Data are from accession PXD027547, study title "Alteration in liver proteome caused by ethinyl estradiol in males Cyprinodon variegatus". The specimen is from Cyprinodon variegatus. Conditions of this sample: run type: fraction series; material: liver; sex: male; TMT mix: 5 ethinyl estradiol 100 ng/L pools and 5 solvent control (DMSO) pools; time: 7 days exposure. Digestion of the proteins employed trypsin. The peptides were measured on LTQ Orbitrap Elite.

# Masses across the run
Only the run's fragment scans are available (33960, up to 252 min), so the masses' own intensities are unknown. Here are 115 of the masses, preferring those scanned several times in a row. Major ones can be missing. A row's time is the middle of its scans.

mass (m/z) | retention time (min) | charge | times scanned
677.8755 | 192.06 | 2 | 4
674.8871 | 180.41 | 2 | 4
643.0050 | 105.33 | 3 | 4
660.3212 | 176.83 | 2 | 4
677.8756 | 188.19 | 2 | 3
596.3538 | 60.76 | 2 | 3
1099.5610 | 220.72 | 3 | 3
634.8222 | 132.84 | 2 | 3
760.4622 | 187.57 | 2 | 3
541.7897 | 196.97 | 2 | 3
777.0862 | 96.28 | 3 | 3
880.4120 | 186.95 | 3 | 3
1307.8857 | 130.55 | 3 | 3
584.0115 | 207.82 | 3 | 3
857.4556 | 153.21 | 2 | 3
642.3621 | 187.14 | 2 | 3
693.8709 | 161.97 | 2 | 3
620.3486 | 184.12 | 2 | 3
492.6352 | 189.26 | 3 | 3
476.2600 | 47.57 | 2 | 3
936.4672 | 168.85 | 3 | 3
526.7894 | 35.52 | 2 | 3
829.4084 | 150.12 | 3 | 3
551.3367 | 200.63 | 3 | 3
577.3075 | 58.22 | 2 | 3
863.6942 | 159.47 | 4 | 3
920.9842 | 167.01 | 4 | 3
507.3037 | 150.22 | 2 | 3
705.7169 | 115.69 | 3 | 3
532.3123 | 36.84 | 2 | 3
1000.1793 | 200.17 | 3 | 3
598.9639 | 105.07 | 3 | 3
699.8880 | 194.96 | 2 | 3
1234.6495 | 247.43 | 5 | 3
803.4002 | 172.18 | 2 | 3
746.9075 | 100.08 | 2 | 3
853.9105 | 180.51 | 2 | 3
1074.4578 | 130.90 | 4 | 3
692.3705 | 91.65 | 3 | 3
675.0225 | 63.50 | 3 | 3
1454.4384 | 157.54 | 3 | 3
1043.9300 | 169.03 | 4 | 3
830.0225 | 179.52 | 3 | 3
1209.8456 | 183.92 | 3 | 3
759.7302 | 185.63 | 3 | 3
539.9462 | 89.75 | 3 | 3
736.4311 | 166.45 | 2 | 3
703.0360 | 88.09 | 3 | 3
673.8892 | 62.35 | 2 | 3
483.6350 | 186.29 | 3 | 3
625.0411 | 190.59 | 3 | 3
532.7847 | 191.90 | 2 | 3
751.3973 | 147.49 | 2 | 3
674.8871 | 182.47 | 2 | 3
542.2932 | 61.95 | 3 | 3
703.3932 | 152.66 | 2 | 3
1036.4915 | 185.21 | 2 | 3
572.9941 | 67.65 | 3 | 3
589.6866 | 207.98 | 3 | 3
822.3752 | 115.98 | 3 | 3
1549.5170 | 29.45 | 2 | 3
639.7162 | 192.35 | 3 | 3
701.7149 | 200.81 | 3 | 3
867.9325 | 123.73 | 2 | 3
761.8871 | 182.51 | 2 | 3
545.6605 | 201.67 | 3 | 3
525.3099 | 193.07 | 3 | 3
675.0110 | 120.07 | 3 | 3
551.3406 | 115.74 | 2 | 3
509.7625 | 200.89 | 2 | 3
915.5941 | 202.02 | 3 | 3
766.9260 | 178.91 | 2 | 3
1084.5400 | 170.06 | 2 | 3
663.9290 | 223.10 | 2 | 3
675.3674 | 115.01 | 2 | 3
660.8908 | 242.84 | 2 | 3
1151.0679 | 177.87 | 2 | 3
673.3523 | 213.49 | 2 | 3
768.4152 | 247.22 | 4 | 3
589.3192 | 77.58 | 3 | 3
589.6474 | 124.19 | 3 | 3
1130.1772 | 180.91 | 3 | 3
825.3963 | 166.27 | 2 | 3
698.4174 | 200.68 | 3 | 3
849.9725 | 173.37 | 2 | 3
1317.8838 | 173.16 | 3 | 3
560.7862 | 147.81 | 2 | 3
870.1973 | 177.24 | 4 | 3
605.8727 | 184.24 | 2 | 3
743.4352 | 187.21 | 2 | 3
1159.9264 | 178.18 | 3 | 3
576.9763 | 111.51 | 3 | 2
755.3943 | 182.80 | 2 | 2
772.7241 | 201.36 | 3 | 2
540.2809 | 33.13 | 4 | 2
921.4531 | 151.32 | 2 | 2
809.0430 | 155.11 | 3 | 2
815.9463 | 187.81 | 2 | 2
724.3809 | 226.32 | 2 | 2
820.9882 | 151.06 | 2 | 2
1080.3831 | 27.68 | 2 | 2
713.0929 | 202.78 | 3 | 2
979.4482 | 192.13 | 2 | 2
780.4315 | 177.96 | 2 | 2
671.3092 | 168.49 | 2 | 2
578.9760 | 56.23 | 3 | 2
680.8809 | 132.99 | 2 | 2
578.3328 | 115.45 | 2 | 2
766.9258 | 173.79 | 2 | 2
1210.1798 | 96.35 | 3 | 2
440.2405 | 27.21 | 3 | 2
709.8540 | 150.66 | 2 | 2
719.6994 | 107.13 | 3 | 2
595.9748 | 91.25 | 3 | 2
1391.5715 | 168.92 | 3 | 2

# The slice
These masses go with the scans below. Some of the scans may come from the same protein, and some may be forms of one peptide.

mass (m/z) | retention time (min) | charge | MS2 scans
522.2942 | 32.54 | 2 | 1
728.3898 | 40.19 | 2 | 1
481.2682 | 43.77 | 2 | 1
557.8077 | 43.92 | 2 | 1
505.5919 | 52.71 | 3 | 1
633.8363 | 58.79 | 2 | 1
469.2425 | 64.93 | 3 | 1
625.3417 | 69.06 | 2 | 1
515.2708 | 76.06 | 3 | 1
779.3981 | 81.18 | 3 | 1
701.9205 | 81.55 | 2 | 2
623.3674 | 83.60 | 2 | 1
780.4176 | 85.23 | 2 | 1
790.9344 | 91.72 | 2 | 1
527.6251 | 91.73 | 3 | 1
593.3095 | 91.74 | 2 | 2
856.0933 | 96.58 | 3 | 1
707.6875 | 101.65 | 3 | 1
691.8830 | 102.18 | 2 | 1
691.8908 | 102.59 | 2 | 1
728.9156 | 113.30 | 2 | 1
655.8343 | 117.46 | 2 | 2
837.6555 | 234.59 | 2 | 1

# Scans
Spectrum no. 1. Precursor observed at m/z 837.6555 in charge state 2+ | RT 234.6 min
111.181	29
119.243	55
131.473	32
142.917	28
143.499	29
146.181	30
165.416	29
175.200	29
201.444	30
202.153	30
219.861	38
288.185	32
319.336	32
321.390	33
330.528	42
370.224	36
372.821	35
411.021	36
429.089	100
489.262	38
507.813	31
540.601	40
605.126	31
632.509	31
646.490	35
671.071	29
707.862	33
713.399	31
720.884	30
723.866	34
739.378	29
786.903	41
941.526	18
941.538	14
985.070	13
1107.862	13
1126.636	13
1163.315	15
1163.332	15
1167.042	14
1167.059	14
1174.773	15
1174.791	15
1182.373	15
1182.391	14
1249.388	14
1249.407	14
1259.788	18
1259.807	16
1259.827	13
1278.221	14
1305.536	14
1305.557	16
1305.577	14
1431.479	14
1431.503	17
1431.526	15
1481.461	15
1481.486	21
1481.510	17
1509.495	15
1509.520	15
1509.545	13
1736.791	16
Likeliest peptide: no peptide assigned

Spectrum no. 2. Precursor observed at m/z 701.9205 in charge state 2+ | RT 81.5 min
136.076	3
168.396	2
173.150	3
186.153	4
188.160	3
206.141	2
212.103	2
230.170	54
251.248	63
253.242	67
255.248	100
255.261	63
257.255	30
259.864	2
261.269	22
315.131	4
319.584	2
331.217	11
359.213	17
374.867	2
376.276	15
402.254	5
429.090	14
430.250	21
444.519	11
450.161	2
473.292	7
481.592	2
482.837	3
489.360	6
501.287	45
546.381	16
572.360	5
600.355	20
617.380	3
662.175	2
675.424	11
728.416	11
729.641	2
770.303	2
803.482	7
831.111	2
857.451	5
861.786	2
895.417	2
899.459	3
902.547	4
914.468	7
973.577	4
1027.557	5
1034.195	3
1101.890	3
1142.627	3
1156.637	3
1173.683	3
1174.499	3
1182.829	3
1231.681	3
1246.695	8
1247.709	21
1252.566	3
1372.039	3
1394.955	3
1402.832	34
Likeliest peptide: (tmt)-EAAVQEGLK(tmt)
Assignment confidence: 0.99
From: Formimidoyltransferase-cyclodeaminase (A0A3Q2GP33)
Assigned peaks:
| m/z | ion |
|---|---|
| 376.28 | y1 +K(tmt) |
| 489.36 | y2 +L |
| 546.38 | y3 +G |
| 675.42 | y4 +E |
| 803.48 | y5 +Q |
| 902.55 | y6 +V |
| 359.21 | b1 +(tmt)-E |
| 430.25 | b2 +A |
| 501.29 | b3 +A |
| 600.36 | b4 +V |
| 728.42 | b5 +Q |
| 857.45 | b6 +E |
| 1027.56 | b8 +GL |
| 331.22 | a1 |
| 402.25 | a2 |
| 473.29 | a3 |
| 572.36 | a4 |
| 1402.83 | parent |
| 315.13 | internal QEG |
| 230.17 | tag ion |

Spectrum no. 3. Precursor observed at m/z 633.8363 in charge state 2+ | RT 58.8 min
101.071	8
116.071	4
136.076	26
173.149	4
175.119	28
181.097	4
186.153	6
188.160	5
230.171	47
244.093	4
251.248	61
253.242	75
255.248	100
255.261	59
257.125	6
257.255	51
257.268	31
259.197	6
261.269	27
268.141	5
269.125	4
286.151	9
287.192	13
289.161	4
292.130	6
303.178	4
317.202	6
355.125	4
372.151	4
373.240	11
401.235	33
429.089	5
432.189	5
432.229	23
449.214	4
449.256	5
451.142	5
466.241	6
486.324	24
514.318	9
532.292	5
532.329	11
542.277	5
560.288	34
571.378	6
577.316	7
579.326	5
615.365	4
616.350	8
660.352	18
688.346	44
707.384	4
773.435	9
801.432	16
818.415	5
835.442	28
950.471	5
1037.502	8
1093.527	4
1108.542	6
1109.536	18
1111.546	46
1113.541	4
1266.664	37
Likeliest peptide: (tmt)-SDQQLYQR
Assignment confidence: 0.99
From: 2'-deoxynucleoside 5'-phosphate N-hydrolase 1 (DNPH1, A0A3Q2CQ07)
Assigned peaks:
| m/z | ion |
|---|---|
| 175.12 | y1 +R |
| 303.18 | y2 +Q |
| 466.24 | y3 +Y |
| 579.33 | y4 +L |
| 707.38 | y5 +Q |
| 835.44 | y6 +Q |
| 950.47 | y7 +D |
| 317.20 | b1 +(tmt)-S |
| 432.23 | b2 +D |
| 560.29 | b3 +Q |
| 688.35 | b4 +Q |
| 801.43 | b5 +L |
| 286.15 | y2-NH3 |
| 449.21 | y3-NH3 |
| 818.42 | y6-NH3 |
| 542.28 | b3-H2O |
| 532.29 | a3 |
| 660.35 | a4 |
| 773.44 | a5 |
| 1266.66 | parent |
| 372.15 | internal DQQ |
| 101.07 | imm. Q |
| 136.08 | imm. Y |
| 230.17 | tag ion |

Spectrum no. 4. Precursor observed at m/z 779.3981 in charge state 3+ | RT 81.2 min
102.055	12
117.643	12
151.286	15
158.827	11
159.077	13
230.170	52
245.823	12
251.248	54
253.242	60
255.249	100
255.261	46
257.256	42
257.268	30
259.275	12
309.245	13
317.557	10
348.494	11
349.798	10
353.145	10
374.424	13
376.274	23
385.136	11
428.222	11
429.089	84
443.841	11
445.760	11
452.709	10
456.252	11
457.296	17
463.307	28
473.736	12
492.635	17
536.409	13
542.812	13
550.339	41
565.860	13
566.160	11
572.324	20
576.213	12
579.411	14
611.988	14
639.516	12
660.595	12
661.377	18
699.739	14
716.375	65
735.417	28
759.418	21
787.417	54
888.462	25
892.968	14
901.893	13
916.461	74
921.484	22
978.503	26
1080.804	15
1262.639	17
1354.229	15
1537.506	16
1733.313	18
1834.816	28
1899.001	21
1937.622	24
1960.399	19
Likeliest peptide: (tmt)-GVADSGAELGGNTGGEGQSSK(tmt)
Assignment confidence: 0.99
From: La ribonucleoprotein 1, translational regulator (A0A3Q2DJB8)
Assigned peaks:
| m/z | ion |
|---|---|
| 376.27 | y1 +K(tmt) |
| 463.31 | y2 +S |
| 550.34 | y3 +S |
| 735.42 | y5 +GQ |
| 921.48 | y7 +GE |
| 978.50 | y8 +G |
| 457.30 | b3 +(tmt)-GVA |
| 572.32 | b4 +D |
| 716.38 | b6 +SG |
| 787.42 | b7 +A |
| 916.46 | b8 +E |
| 661.38 | y4-NH3 |
| 759.42 | a7 |
| 888.46 | a8 |
| 102.06 | imm. E |
| 230.17 | tag ion |

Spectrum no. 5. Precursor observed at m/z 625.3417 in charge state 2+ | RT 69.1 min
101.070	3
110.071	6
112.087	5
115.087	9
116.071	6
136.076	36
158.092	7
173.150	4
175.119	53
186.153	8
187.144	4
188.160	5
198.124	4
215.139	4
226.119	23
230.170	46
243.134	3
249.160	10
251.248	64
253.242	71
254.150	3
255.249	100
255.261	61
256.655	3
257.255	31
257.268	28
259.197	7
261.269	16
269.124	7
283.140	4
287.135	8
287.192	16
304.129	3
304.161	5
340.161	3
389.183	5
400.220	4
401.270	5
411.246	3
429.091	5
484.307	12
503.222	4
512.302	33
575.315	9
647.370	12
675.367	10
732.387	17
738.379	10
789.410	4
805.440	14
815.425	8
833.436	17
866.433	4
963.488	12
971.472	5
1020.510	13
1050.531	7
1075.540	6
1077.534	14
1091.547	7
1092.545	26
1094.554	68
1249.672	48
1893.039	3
Likeliest peptide: (tmt)-GPQYGTLER
Assignment confidence: 0.99
From: Protein kinase C and casein kinase substrate in neurons 2 (A0A3Q2GI53)
Assigned peaks:
| m/z | ion |
|---|---|
| 175.12 | y1 +R |
| 304.16 | y2 +E |
| 575.32 | y5 +GTL |
| 738.38 | y6 +Y |
| 866.43 | y7 +Q |
| 963.49 | y8 +P |
| 287.19 | b1 +(tmt)-G |
| 512.30 | b3 +PQ |
| 675.37 | b4 +Y |
| 732.39 | b5 +G |
| 833.44 | b6 +T |
| 158.09 | y1-NH3 |
| 287.14 | y2-NH3 |
| 400.22 | y3-NH3 |
| 815.43 | b6-H2O |
| 259.20 | a1 |
| 484.31 | a3 |
| 647.37 | a4 |
| 805.44 | a6 |
| 1249.67 | parent |
| 389.18 | internal PQY |
| 101.07 | imm. Q |
| 112.09 | imm. R-NH3 |
| 136.08 | imm. Y |
| 230.17 | tag ion |

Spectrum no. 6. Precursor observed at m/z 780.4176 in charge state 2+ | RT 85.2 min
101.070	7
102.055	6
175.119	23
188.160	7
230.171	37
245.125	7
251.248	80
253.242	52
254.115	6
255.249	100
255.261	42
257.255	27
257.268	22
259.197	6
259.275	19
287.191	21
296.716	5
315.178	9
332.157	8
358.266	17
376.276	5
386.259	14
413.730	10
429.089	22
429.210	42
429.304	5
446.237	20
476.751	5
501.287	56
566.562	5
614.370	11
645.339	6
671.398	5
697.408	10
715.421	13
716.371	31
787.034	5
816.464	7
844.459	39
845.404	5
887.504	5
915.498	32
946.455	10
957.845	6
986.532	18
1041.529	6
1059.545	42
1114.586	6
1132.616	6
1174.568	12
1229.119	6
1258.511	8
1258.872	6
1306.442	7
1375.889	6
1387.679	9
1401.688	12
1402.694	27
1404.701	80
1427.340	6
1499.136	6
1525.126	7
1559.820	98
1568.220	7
Likeliest peptide: (tmt)-GVDLTEAAQPSSR
Assignment confidence: 0.99
From: small monomeric GTPase (A0A3Q2DC15)
Assigned peaks:
| m/z | ion |
|---|---|
| 175.12 | y1 +R |
| 446.24 | y4 +PSS |
| 645.34 | y6 +AQ |
| 716.37 | y7 +A |
| 845.40 | y8 +E |
| 946.46 | y9 +T |
| 1059.55 | y10 +L |
| 1174.57 | y11 +D |
| 287.19 | b1 +(tmt)-G |
| 386.26 | b2 +V |
| 501.29 | b3 +D |
| 614.37 | b4 +L |
| 715.42 | b5 +T |
| 844.46 | b6 +E |
| 915.50 | b7 +A |
| 986.53 | b8 +A |
| 1114.59 | b9 +Q |
| 245.13 | y2-NH3 |
| 332.16 | y3-NH3 |
| 429.21 | y4-NH3 |
| 1041.53 | y10-H2O |
| 697.41 | b5-H2O |
| 259.20 | a1 |
| 358.27 | a2 |
| 816.46 | a6 |
| 887.50 | a7 |
| 1559.82 | parent |
| 101.07 | imm. Q |
| 102.06 | imm. E |
| 230.17 | tag ion |

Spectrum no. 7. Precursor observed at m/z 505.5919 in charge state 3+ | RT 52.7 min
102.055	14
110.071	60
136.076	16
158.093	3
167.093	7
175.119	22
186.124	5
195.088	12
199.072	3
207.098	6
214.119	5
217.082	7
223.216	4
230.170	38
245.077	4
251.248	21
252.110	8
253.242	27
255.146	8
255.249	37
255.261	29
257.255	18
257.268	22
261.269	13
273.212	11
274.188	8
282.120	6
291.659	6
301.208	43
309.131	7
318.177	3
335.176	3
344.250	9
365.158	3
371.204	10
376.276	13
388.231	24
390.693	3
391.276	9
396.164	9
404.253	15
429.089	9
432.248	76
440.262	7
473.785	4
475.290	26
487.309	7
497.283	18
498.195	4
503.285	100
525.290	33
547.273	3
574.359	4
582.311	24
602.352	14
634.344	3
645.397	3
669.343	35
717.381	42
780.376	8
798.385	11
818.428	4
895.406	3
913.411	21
Likeliest peptide: (tmt)-AMAVDESGHNVR
Assignment confidence: 0.99
From: Hydroxysteroid (17-beta) dehydrogenase 14 (A0A3Q2D2X1)
Assigned peaks:
| m/z | ion |
|---|---|
| 175.12 | y1 +R |
| 274.19 | y2 +V |
| 388.23 | y3 +N |
| 525.29 | y4 +H |
| 582.31 | y5 +G |
| 291.66 | y5(2+) |
| 669.34 | y6 +S |
| 335.18 | y6(2+) |
| 798.39 | y7 +E |
| 913.41 | y8 +D |
| 301.21 | b1 +(tmt)-A |
| 432.25 | b2 +M |
| 503.29 | b3 +A |
| 602.35 | b4 +V |
| 717.38 | b5 +D |
| 158.09 | y1-NH3 |
| 371.20 | y3-NH3 |
| 780.38 | y7-H2O |
| 390.69 | y7-H2O(2+) |
| 895.41 | y8-H2O |
| 273.21 | a1 |
| 404.25 | a2 |
| 475.29 | a3 |
| 574.36 | a4 |
| 167.09 | internal GH-CO |
| 186.12 | internal NV-CO |
| 195.09 | internal GH |
| 199.07 | internal ES-H2O |
| 214.12 | internal NV |
| 217.08 | internal ES |
| 245.08 | internal DE |
| 252.11 | internal HN |
| 282.12 | internal SGH |
| 309.13 | internal GHN |
| 396.16 | internal SGHN |
| 102.06 | imm. E |
| 110.07 | imm. H |
| 230.17 | tag ion |

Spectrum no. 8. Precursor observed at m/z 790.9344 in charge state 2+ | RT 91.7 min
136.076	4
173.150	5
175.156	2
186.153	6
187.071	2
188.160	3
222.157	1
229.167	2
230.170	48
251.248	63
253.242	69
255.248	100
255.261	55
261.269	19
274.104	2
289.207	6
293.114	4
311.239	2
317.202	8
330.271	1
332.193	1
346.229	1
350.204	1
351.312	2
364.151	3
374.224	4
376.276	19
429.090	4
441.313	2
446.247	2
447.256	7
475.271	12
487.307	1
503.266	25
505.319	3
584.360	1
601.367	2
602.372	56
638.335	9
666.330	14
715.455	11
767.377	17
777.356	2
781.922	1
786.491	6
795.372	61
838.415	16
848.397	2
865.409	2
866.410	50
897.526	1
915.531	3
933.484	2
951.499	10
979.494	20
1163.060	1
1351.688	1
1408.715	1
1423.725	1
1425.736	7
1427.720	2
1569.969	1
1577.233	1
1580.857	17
Likeliest peptide: (tmt)-SGEYEALPEK(tmt)
Assignment confidence: 0.99
From: Formimidoyltransferase-cyclodeaminase (A0A3Q2GP33)
Assigned peaks:
| m/z | ion |
|---|---|
| 376.28 | y1 +K(tmt) |
| 505.32 | y2 +E |
| 602.37 | y3 +P |
| 715.46 | y4 +L |
| 786.49 | y5 +A |
| 915.53 | y6 +E |
| 317.20 | b1 +(tmt)-S |
| 374.22 | b2 +G |
| 503.27 | b3 +E |
| 666.33 | b4 +Y |
| 795.37 | b5 +E |
| 866.41 | b6 +A |
| 979.49 | b7 +L |
| 487.31 | y2-H2O |
| 584.36 | y3-H2O |
| 897.53 | y6-H2O |
| 777.36 | b5-H2O |
| 848.40 | b6-H2O |
| 289.21 | a1 |
| 346.23 | a2 |
| 475.27 | a3 |
| 638.34 | a4 |
| 767.38 | a5 |
| 838.42 | a6 |
| 951.50 | a7 |
| 781.92 | parent-H2O(2+) |
| 1580.86 | parent |
| 364.15 | internal YEA |
| 136.08 | imm. Y |
| 230.17 | tag ion |

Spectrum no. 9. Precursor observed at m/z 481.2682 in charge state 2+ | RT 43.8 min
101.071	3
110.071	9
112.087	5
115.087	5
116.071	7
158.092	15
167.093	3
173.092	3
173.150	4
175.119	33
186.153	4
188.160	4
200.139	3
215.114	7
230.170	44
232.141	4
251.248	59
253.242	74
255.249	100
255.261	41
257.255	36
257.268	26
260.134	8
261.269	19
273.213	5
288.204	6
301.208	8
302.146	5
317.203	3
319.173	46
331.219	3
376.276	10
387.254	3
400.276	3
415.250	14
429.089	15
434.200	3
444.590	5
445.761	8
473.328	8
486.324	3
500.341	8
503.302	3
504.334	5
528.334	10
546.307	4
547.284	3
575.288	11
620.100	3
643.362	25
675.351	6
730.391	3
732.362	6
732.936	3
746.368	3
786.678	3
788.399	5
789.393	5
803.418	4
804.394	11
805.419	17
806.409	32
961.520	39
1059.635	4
Likeliest peptide: (tmt)-ANIDSGR
Assignment confidence: 0.90
From: Interferon regulatory factor 3 (A0A3Q2CHK4)
Assigned peaks:
| m/z | ion |
|---|---|
| 175.12 | y1 +R |
| 232.14 | y2 +G |
| 319.17 | y3 +S |
| 434.20 | y4 +D |
| 547.28 | y5 +I |
| 301.21 | b1 +(tmt)-A |
| 415.25 | b2 +N |
| 528.33 | b3 +I |
| 643.36 | b4 +D |
| 730.39 | b5 +S |
| 158.09 | y1-NH3 |
| 215.11 | y2-NH3 |
| 302.15 | y3-NH3 |
| 273.21 | a1 |
| 387.25 | a2 |
| 500.34 | a3 |
| 112.09 | imm. R-NH3 |
| 230.17 | tag ion |

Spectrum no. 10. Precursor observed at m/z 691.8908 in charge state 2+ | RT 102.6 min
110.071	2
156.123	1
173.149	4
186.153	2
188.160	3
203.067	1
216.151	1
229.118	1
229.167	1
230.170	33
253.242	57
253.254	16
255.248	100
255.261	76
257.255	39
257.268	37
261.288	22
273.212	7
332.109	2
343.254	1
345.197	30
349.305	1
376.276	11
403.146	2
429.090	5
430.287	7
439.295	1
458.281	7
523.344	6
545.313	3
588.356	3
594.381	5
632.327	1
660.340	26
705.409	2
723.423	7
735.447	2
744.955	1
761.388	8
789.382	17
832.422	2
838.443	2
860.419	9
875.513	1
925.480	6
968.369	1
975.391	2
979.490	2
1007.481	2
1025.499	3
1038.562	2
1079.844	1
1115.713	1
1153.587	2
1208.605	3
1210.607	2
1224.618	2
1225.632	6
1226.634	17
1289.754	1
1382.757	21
Likeliest peptide: (tmt)-DISDEAFK(tmt)
Assignment confidence: 0.90
From: Formimidoyltransferase-cyclodeaminase (A0A3Q2GP33)
Assigned peaks:
| m/z | ion |
|---|---|
| 376.28 | y1 +K(tmt) |
| 523.34 | y2 +F |
| 594.38 | y3 +A |
| 723.42 | y4 +E |
| 838.44 | y5 +D |
| 925.48 | y6 +S |
| 1038.56 | y7 +I |
| 345.20 | b1 +(tmt)-D |
| 458.28 | b2 +I |
| 545.31 | b3 +S |
| 660.34 | b4 +D |
| 789.38 | b5 +E |
| 860.42 | b6 +A |
| 1007.48 | b7 +F |
| 705.41 | y4-H2O |
| 430.29 | a2 |
| 761.39 | a5 |
| 832.42 | a6 |
| 979.49 | a7 |
| 1382.76 | parent |
| 332.11 | internal SDE |
| 403.15 | internal SDEA |
| 230.17 | tag ion |

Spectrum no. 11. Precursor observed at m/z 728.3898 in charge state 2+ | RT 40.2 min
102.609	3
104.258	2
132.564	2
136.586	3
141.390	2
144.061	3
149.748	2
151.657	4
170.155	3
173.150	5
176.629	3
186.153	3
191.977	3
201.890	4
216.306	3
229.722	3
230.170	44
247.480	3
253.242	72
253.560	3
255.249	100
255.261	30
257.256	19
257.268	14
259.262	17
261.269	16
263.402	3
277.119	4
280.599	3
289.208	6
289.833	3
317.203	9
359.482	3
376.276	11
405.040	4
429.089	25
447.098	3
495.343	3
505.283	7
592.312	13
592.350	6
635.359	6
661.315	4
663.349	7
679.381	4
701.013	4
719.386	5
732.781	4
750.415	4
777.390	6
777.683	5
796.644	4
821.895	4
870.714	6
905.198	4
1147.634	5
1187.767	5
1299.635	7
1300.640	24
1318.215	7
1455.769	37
Likeliest peptide: (tmt)-STSSANSSEK(tmt)
Assignment confidence: 0.90
From: Protein kinase C and casein kinase substrate in neurons 2 (A0A3Q2GI53)
Assigned peaks:
| m/z | ion |
|---|---|
| 376.28 | y1 +K(tmt) |
| 592.35 | y3 +SE |
| 679.38 | y4 +S |
| 317.20 | b1 +(tmt)-S |
| 505.28 | b3 +TS |
| 592.31 | b4 +S |
| 663.35 | b5 +A |
| 777.39 | b6 +N |
| 289.21 | a1 |
| 635.36 | a5 |
| 719.39 | parent-H2O(2+) |
| 1455.77 | parent |
| 230.17 | tag ion |

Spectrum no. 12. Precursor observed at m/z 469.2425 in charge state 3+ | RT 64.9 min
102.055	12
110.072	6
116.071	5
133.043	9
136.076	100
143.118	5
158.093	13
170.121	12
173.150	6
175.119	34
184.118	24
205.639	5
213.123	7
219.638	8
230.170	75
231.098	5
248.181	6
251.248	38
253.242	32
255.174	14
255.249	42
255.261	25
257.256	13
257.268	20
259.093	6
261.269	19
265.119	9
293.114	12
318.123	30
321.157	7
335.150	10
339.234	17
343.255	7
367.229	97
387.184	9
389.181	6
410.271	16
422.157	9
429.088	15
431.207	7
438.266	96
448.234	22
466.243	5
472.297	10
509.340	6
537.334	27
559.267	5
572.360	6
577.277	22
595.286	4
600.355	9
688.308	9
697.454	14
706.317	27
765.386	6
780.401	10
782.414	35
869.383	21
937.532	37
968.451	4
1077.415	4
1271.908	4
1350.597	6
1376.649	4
Likeliest peptide: (tmt)-HAVYEEIC(cam)R
Assignment confidence: 0.99
From: Formimidoyltransferase-cyclodeaminase (A0A3Q2GP33)
Assigned peaks:
| m/z | ion |
|---|---|
| 175.12 | y1 +R |
| 335.15 | y2 +C(cam) |
| 448.23 | y3 +I |
| 577.28 | y4 +E |
| 706.32 | y5 +E |
| 869.38 | y6 +Y |
| 968.45 | y7 +V |
| 367.23 | b1 +(tmt)-H |
| 184.12 | b1(2+) |
| 438.27 | b2 +A |
| 219.64 | b2(2+) |
| 537.33 | b3 +V |
| 158.09 | y1-NH3 |
| 318.12 | y2-NH3 |
| 431.21 | y3-NH3 |
| 559.27 | y4-H2O |
| 688.31 | y5-H2O |
| 339.23 | a1 |
| 410.27 | a2 |
| 509.34 | a3 |
| 231.10 | internal EE-CO |
| 259.09 | internal EE |
| 265.12 | internal YE-CO |
| 293.11 | internal YE |
| 422.16 | internal YEE |
| 102.06 | imm. E |
| 110.07 | imm. H |
| 133.04 | imm. C(cam) |
| 136.08 | imm. Y |
| 230.17 | tag ion |

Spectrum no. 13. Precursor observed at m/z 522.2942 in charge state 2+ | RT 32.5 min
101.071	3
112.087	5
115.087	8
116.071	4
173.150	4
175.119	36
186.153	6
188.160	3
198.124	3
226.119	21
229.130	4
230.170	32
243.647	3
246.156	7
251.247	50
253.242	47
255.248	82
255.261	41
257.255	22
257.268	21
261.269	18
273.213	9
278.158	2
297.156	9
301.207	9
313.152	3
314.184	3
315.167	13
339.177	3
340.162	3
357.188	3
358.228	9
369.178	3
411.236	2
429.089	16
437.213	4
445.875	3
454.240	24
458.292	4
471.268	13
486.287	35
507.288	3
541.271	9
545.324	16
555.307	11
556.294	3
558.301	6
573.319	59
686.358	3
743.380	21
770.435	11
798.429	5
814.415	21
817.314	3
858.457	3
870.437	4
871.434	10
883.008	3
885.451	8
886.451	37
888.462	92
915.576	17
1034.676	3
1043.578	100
Likeliest peptide: (tmt)-AGQSPQAR
Assignment confidence: 0.95
From: Fatty acyl-CoA reductase (A0A3Q2DK15)
Assigned peaks:
| m/z | ion |
|---|---|
| 175.12 | y1 +R |
| 246.16 | y2 +A |
| 471.27 | y4 +PQ |
| 558.30 | y5 +S |
| 686.36 | y6 +Q |
| 743.38 | y7 +G |
| 301.21 | b1 +(tmt)-A |
| 358.23 | b2 +G |
| 486.29 | b3 +Q |
| 573.32 | b4 +S |
| 798.43 | b6 +PQ |
| 229.13 | y2-NH3 |
| 357.19 | y3-NH3 |
| 454.24 | y4-NH3 |
| 541.27 | y5-NH3 |
| 555.31 | b4-H2O |
| 556.29 | b4-NH3 |
| 273.21 | a1 |
| 458.29 | a3 |
| 545.32 | a4 |
| 770.44 | a6 |
| 1043.58 | parent |
| 297.16 | internal PQA |
| 313.15 | internal QSP |
| 101.07 | imm. Q |
| 112.09 | imm. R-NH3 |
| 230.17 | tag ion |

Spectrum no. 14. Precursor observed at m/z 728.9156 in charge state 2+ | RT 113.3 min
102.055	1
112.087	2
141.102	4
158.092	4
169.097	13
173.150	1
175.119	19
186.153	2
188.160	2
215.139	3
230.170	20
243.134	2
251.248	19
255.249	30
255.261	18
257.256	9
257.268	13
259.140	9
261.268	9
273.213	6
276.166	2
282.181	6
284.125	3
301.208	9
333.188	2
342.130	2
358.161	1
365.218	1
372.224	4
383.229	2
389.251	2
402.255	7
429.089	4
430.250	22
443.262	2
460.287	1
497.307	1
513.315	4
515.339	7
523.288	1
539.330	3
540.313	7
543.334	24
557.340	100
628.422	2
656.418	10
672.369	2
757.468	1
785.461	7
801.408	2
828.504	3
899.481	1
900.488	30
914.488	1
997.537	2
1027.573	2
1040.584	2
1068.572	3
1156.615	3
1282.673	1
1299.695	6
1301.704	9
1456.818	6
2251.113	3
Likeliest peptide: (tmt)-AELIEDPALTR
Assignment confidence: 0.99
From: NADH dehydrogenase [ubiquinone] 1 beta subcomplex subunit 4 (A0A3Q2CKD4)
Assigned peaks:
| m/z | ion |
|---|---|
| 175.12 | y1 +R |
| 276.17 | y2 +T |
| 389.25 | y3 +L |
| 460.29 | y4 +A |
| 557.34 | y5 +P |
| 672.37 | y6 +D |
| 801.41 | y7 +E |
| 914.49 | y8 +I |
| 1027.57 | y9 +L |
| 1156.62 | y10 +E |
| 301.21 | b1 +(tmt)-A |
| 430.25 | b2 +E |
| 543.33 | b3 +L |
| 656.42 | b4 +I |
| 785.46 | b5 +E |
| 900.49 | b6 +D |
| 997.54 | b7 +P |
| 1068.57 | b8 +A |
| 158.09 | y1-NH3 |
| 259.14 | y2-NH3 |
| 372.22 | y3-NH3 |
| 443.26 | y4-NH3 |
| 539.33 | y5-H2O |
| 540.31 | y5-NH3 |
| 273.21 | a1 |
| 402.26 | a2 |
| 515.34 | a3 |
| 628.42 | a4 |
| 757.47 | a5 |
| 1040.58 | a8 |
| 1456.82 | parent |
| 141.10 | internal PA-CO |
| 169.10 | internal PA |
| 215.14 | internal LT |
| 243.13 | internal EL |
| 282.18 | internal PAL |
| 284.13 | internal DPA |
| 342.13 | internal EDP |
| 358.16 | internal IED |
| 383.23 | internal PALT |
| 102.06 | imm. E |
| 112.09 | imm. R-NH3 |
| 230.17 | tag ion |

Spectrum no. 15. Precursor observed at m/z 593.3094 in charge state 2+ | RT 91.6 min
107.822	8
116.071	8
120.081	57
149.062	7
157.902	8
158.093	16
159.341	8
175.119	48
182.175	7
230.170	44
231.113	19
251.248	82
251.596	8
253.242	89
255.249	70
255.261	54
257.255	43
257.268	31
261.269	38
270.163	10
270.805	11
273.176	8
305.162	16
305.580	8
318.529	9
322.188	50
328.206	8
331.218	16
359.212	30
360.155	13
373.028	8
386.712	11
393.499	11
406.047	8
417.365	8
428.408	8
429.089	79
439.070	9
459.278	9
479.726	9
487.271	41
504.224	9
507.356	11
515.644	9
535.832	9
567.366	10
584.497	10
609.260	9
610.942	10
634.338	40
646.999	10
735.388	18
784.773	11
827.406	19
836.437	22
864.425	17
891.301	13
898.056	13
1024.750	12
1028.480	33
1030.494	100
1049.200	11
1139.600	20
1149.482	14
Likeliest peptide: (tmt)-EQFTEFR
Assignment confidence: 0.98
From: Calumenin b (A0A3Q2CDK3)
Assigned peaks:
| m/z | ion |
|---|---|
| 175.12 | y1 +R |
| 322.19 | y2 +F |
| 827.41 | y6 |
| 359.21 | b1 +(tmt)-E |
| 487.27 | b2 +Q |
| 634.34 | b3 +F |
| 735.39 | b4 +T |
| 864.43 | b5 +E |
| 158.09 | y1-NH3 |
| 305.16 | y2-NH3 |
| 331.22 | a1 |
| 459.28 | a2 |
| 836.44 | a5 |
| 120.08 | imm. F |
| 230.17 | tag ion |

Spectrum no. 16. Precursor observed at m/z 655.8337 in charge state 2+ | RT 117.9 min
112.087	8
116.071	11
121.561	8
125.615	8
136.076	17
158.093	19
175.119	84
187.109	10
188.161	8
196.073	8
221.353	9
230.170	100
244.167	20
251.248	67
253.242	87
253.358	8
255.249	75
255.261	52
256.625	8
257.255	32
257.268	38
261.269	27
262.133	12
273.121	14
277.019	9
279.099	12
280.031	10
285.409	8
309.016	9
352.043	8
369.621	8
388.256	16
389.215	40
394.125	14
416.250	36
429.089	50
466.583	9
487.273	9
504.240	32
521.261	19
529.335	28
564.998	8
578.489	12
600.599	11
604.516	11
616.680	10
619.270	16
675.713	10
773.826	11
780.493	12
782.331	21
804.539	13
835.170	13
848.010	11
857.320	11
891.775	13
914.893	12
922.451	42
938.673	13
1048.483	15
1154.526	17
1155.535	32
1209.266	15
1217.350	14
Likeliest peptide: (tmt)-WIYDDVDR
Assignment confidence: 0.99
From: Calumenin b (A0A3Q2CDK3)
Assigned peaks:
| m/z | ion |
|---|---|
| 175.12 | y1 +R |
| 389.22 | y3 +VD |
| 504.24 | y4 +D |
| 619.27 | y5 +D |
| 782.33 | y6 +Y |
| 416.25 | b1 +(tmt)-W |
| 529.34 | b2 +I |
| 922.45 | b5 +YDD |
| 158.09 | y1-NH3 |
| 273.12 | y2-NH3 |
| 388.26 | a1 |
| 394.13 | internal YDD |
| 112.09 | imm. R-NH3 |
| 136.08 | imm. Y |
| 230.17 | tag ion |

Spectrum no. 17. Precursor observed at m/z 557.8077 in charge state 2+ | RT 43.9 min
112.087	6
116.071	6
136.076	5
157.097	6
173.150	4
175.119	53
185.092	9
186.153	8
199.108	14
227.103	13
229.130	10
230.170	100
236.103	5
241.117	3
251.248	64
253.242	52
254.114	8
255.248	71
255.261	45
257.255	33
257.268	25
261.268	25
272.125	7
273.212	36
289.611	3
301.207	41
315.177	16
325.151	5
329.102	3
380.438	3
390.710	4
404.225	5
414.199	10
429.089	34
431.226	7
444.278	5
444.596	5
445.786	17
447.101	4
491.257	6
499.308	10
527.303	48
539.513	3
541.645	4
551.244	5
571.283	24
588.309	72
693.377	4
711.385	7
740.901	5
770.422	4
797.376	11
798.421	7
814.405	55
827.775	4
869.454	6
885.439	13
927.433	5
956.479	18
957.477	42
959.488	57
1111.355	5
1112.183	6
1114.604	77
Likeliest peptide: (tmt)-APEPSSAAR
Assignment confidence: 0.99
From: La ribonucleoprotein 1, translational regulator (A0A3Q2DJB8)
Assigned peaks:
| m/z | ion |
|---|---|
| 175.12 | y1 +R |
| 404.23 | y4 +SAA |
| 491.26 | y5 +S |
| 588.31 | y6 +P |
| 814.41 | y8 +PE |
| 301.21 | b1 +(tmt)-A |
| 527.30 | b3 +PE |
| 711.39 | b5 +PS |
| 798.42 | b6 +S |
| 869.45 | b7 +A |
| 229.13 | y2-NH3 |
| 571.28 | y6-NH3 |
| 797.38 | y8-NH3 |
| 693.38 | b5-H2O |
| 273.21 | a1 |
| 499.31 | a3 |
| 770.42 | a6 |
| 1114.60 | parent |
| 254.11 | internal PSS-H2O |
| 272.13 | internal PSS |
| 414.20 | internal PSSAA |
| 112.09 | imm. R-NH3 |
| 230.17 | tag ion |

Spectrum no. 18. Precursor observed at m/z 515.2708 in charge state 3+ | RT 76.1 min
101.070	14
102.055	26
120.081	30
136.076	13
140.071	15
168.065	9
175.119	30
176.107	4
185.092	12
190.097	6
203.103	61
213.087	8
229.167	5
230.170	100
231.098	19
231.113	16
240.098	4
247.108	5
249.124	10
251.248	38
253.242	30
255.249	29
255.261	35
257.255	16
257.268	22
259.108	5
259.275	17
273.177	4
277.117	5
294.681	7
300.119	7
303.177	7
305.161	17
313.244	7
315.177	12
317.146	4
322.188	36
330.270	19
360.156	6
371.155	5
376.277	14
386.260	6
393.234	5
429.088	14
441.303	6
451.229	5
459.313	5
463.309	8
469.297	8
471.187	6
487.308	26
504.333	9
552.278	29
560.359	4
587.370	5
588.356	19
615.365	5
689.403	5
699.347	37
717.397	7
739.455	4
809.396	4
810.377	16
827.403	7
Compared with scan 15, the neutral mass is about 358.19 Da heavier. Recurring here: that scan's y1, y2 and y6. Moved by the same mass: that scan's b1 to 717.40 (b4 here).
Likeliest peptide: TEK(tmt)EQFTEFR
Assignment confidence: 0.99
From: Calumenin b (A0A3Q2CDK3)
Assigned peaks:
| m/z | ion |
|---|---|
| 175.12 | y1 +R |
| 322.19 | y2 +F |
| 451.23 | y3 +E |
| 552.28 | y4 +T |
| 699.35 | y5 +F |
| 827.40 | y6 +Q |
| 231.10 | b2 +TE |
| 588.36 | b3 +K(tmt) |
| 294.68 | b3(2+) |
| 717.40 | b4 +E |
| 305.16 | y2-NH3 |
| 809.40 | y6-H2O |
| 810.38 | y6-NH3 |
| 213.09 | b2-H2O |
| 203.10 | a2 |
| 560.36 | a3 |
| 689.40 | a4 |
| 615.37 | internal K(tmt)EQ |
| 101.07 | imm. Q |
| 102.06 | imm. E |
| 120.08 | imm. F |
| 230.17 | tag ion |

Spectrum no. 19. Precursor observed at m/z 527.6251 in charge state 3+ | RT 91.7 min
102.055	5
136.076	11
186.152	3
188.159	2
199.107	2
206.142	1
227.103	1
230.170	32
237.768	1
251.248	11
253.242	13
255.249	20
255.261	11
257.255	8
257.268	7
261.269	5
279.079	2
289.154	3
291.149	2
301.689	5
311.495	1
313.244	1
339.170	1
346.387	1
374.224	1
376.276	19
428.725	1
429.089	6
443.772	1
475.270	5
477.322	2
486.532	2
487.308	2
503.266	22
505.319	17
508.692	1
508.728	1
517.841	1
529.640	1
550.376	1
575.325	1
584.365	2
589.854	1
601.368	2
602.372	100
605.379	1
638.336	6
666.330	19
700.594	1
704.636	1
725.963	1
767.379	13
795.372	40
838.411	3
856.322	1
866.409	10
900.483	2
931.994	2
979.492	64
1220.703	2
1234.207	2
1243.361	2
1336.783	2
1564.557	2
Same neutral mass as scan 8, at another charge and at about the same time. The peaks in common include scan 8's b3, b4, b5, b6, b7, y1, y2 and y3.
Likeliest peptide: (tmt)-SGEYEALPEK(tmt)
Assignment confidence: 0.99
From: Formimidoyltransferase-cyclodeaminase (A0A3Q2GP33)
Assigned peaks:
| m/z | ion |
|---|---|
| 376.28 | y1 +K(tmt) |
| 505.32 | y2 +E |
| 602.37 | y3 +P |
| 301.69 | y3(2+) |
| 374.22 | b2 +(tmt)-SG |
| 503.27 | b3 +E |
| 666.33 | b4 +Y |
| 795.37 | b5 +E |
| 866.41 | b6 +A |
| 979.49 | b7 +L |
| 487.31 | y2-H2O |
| 584.37 | y3-H2O |
| 475.27 | a3 |
| 638.34 | a4 |
| 767.38 | a5 |
| 838.41 | a6 |
| 199.11 | internal PE-CO |
| 227.10 | internal PE |
| 102.06 | imm. E |
| 136.08 | imm. Y |
| 230.17 | tag ion |

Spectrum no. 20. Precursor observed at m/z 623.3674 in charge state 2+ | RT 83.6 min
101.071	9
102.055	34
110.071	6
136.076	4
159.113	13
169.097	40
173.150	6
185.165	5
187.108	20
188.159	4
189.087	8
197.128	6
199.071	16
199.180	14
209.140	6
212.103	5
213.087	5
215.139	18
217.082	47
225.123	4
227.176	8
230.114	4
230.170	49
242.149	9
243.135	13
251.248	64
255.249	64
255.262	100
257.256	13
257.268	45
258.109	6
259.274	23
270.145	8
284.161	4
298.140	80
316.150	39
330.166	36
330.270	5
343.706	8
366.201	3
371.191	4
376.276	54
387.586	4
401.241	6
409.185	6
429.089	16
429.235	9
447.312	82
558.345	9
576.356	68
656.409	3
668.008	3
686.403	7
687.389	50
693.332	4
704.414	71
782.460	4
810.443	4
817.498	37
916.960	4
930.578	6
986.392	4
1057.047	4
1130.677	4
Likeliest peptide: VSELLQEAK(tmt)
Assignment confidence: 0.99
From: Formimidoyltransferase-cyclodeaminase (A0A3Q2GP33)
Assigned peaks:
| m/z | ion |
|---|---|
| 376.28 | y1 +K(tmt) |
| 447.31 | y2 +A |
| 576.36 | y3 +E |
| 704.41 | y4 +Q |
| 817.50 | y5 +L |
| 930.58 | y6 +L |
| 187.11 | b2 +VS |
| 316.15 | b3 +E |
| 429.24 | b4 +L |
| 558.35 | y3-H2O |
| 686.40 | y4-H2O |
| 687.39 | y4-NH3 |
| 343.71 | y4-H2O(2+) |
| 169.10 | b2-H2O |
| 298.14 | b3-H2O |
| 159.11 | a2 |
| 401.24 | a4 |
| 189.09 | internal SE-CO |
| 199.07 | internal SE-H2O |
| 199.18 | internal LL-CO |
| 215.14 | internal EL-CO |
| 217.08 | internal SE |
| 225.12 | internal EL-H2O |
| 227.18 | internal LL |
| 230.11 | internal QE-CO |
| 242.15 | internal LQ |
| 243.14 | internal EL |
| 258.11 | internal QE |
| 330.17 | internal SEL |
| 371.19 | internal LQE |
| 101.07 | imm. Q |
| 102.06 | imm. E |
| 230.17 | tag ion |

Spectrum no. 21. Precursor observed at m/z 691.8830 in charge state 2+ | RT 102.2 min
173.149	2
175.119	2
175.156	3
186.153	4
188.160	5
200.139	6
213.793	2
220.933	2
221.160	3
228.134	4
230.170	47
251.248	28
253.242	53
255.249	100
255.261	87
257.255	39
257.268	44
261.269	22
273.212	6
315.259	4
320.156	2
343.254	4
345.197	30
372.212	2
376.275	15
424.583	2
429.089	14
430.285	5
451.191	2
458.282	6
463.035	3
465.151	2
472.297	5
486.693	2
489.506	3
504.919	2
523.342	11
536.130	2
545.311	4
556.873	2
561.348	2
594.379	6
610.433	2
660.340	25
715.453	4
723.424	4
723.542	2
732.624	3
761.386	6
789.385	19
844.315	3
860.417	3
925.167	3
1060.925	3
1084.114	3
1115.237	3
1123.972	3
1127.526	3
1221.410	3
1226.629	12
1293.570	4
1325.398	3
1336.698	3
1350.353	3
The same precursor as scan 10 and at about the same time. The peaks in common include that scan's b3, b4, b5, b6, y1, y2, y3 and y4.
Likeliest peptide: (tmt)-DISDEAFK(tmt)
Assignment confidence: 0.95
From: Formimidoyltransferase-cyclodeaminase (A0A3Q2GP33)
Assigned peaks:
| m/z | ion |
|---|---|
| 376.28 | y1 +K(tmt) |
| 523.34 | y2 +F |
| 594.38 | y3 +A |
| 723.42 | y4 +E |
| 345.20 | b1 +(tmt)-D |
| 458.28 | b2 +I |
| 545.31 | b3 +S |
| 660.34 | b4 +D |
| 789.39 | b5 +E |
| 860.42 | b6 +A |
| 430.29 | a2 |
| 761.39 | a5 |
| 230.17 | tag ion |

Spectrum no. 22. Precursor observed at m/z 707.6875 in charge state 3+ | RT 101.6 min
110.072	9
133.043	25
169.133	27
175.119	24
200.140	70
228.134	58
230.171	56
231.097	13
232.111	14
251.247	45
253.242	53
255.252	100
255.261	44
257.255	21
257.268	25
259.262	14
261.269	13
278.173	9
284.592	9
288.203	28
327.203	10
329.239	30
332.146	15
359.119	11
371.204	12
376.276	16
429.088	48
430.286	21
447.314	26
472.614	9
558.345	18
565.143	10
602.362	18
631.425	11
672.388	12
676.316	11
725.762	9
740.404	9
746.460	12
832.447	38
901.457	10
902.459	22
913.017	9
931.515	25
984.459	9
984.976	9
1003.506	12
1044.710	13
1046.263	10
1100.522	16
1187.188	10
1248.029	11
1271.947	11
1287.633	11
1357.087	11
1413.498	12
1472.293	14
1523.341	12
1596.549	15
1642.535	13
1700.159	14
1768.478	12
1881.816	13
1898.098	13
Likeliest peptide: (tmt)-VTQNNDEC(cam)VTETLAAAR
Assignment confidence: 0.99
From: Selenoprotein J (A0A3Q2CHN5)
Assigned peaks:
| m/z | ion |
|---|---|
| 175.12 | y1 +R |
| 602.36 | y6 |
| 832.45 | y8 +TE |
| 931.52 | y9 +V |
| 329.24 | b1 +(tmt)-V |
| 430.29 | b2 +T |
| 558.35 | b3 +Q |
| 672.39 | b4 +N |
| 901.46 | b6 +ND |
| 371.20 | y4-NH3 |
| 133.04 | imm. C(cam) |
| 230.17 | tag ion |

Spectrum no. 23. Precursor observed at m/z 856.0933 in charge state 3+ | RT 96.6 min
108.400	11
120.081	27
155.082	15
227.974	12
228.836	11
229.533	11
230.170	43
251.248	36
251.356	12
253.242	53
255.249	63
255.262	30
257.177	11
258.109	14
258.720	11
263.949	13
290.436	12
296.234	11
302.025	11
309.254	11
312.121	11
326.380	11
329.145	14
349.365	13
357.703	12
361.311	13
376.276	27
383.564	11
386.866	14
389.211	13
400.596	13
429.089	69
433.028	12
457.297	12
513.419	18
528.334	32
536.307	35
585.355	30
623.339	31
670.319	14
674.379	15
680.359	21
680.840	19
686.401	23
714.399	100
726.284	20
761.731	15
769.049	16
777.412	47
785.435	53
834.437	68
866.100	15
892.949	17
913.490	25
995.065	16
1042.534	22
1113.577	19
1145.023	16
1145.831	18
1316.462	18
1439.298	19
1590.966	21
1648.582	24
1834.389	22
Likeliest peptide: (tmt)-GVAAGEAQEAEFNTQGPGSC(cam)K(tmt)
Assignment confidence: 0.99
From: Hydroxysteroid (17-beta) dehydrogenase 14 (A0A3Q2D2X1)
Assigned peaks:
| m/z | ion |
|---|---|
| 376.28 | y1 +K(tmt) |
| 536.31 | y2 +C(cam) |
| 623.34 | y3 +S |
| 680.36 | y4 +G |
| 777.41 | y5 +P |
| 389.21 | y5(2+) |
| 834.44 | y6 +G |
| 457.30 | b3 +(tmt)-GVA |
| 528.33 | b4 +A |
| 585.36 | b5 +G |
| 714.40 | b6 +E |
| 785.44 | b7 +A |
| 913.49 | b8 +Q |
| 1042.53 | b9 +E |
| 1113.58 | b10 +A |
| 686.40 | a6 |
| 258.11 | internal AGE |
| 329.15 | internal EAQ |
| 120.08 | imm. F |
| 230.17 | tag ion |

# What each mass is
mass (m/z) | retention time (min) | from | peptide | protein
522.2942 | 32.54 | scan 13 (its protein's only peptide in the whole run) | (tmt)-AGQSPQAR | Fatty acyl-CoA reductase (A0A3Q2DK15) (rests on one peptide)
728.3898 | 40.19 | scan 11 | (tmt)-STSSANSSEK(tmt) | Protein kinase C and casein kinase substrate in neurons 2 (A0A3Q2GI53)
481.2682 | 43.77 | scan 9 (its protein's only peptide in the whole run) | (tmt)-ANIDSGR | Interferon regulatory factor 3 (A0A3Q2CHK4) (rests on one peptide)
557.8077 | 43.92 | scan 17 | (tmt)-APEPSSAAR | La ribonucleoprotein 1, translational regulator (A0A3Q2DJB8)
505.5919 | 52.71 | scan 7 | (tmt)-AMAVDESGHNVR | Hydroxysteroid (17-beta) dehydrogenase 14 (A0A3Q2D2X1)
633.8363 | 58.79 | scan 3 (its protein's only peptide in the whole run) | (tmt)-SDQQLYQR | DNPH1 (rests on one peptide)
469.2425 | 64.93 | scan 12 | (tmt)-HAVYEEIC(cam)R | Formimidoyltransferase-cyclodeaminase (A0A3Q2GP33)
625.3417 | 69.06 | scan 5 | (tmt)-GPQYGTLER | Protein kinase C and casein kinase substrate in neurons 2 (A0A3Q2GI53)
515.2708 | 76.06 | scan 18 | TEK(tmt)EQFTEFR | Calumenin b (A0A3Q2CDK3)
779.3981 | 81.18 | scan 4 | (tmt)-GVADSGAELGGNTGGEGQSSK(tmt) | La ribonucleoprotein 1, translational regulator (A0A3Q2DJB8)
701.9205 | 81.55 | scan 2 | (tmt)-EAAVQEGLK(tmt) | Formimidoyltransferase-cyclodeaminase (A0A3Q2GP33)
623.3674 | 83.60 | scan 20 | VSELLQEAK(tmt) | Formimidoyltransferase-cyclodeaminase (A0A3Q2GP33)
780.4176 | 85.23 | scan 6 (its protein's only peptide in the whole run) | (tmt)-GVDLTEAAQPSSR | small monomeric GTPase (A0A3Q2DC15) (rests on one peptide)
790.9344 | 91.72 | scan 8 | (tmt)-SGEYEALPEK(tmt) | Formimidoyltransferase-cyclodeaminase (A0A3Q2GP33)
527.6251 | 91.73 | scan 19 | (tmt)-SGEYEALPEK(tmt) | Formimidoyltransferase-cyclodeaminase (A0A3Q2GP33)
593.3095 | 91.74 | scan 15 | (tmt)-EQFTEFR | Calumenin b (A0A3Q2CDK3)
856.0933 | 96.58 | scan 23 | (tmt)-GVAAGEAQEAEFNTQGPGSC(cam)K(tmt) | Hydroxysteroid (17-beta) dehydrogenase 14 (A0A3Q2D2X1)
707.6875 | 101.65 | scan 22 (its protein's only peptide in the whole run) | (tmt)-VTQNNDEC(cam)VTETLAAAR | Selenoprotein J (A0A3Q2CHN5) (rests on one peptide)
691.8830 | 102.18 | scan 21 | (tmt)-DISDEAFK(tmt) | Formimidoyltransferase-cyclodeaminase (A0A3Q2GP33)
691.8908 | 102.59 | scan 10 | (tmt)-DISDEAFK(tmt) | Formimidoyltransferase-cyclodeaminase (A0A3Q2GP33)
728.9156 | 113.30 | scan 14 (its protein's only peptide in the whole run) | (tmt)-AELIEDPALTR | NADH dehydrogenase [ubiquinone] 1 beta subcomplex subunit 4 (A0A3Q2CKD4) (rests on one peptide)
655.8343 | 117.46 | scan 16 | (tmt)-WIYDDVDR | Calumenin b (A0A3Q2CDK3)
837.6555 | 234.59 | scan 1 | unassigned | -

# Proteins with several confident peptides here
- Scans 2, 8, 10, 12, 19, 20 and 21: 5 peptides of Formimidoyltransferase-cyclodeaminase (A0A3Q2GP33). These scans cover residues 143-152, 247-255, 436-444, 503-510 and 517-525 of its 539 residues.
- Scans 4 and 17: 2 peptides of La ribonucleoprotein 1, translational regulator (A0A3Q2DJB8). These scans cover residues 46-66 and 751-759 of its 1100 residues.
- Scans 5 and 11: 2 peptides of Protein kinase C and casein kinase substrate in neurons 2 (A0A3Q2GI53). These scans cover residues 72-80 and 357-366 of its 457 residues.
- Scans 7 and 23: 2 peptides of Hydroxysteroid (17-beta) dehydrogenase 14 (A0A3Q2D2X1). These scans cover residues 40-60 and 170-181 of its 264 residues.
- Scans 15, 16 and 18: 3 peptides of Calumenin b (A0A3Q2CDK3). These scans cover residues 104-111 and 232-241 of its 315 residues.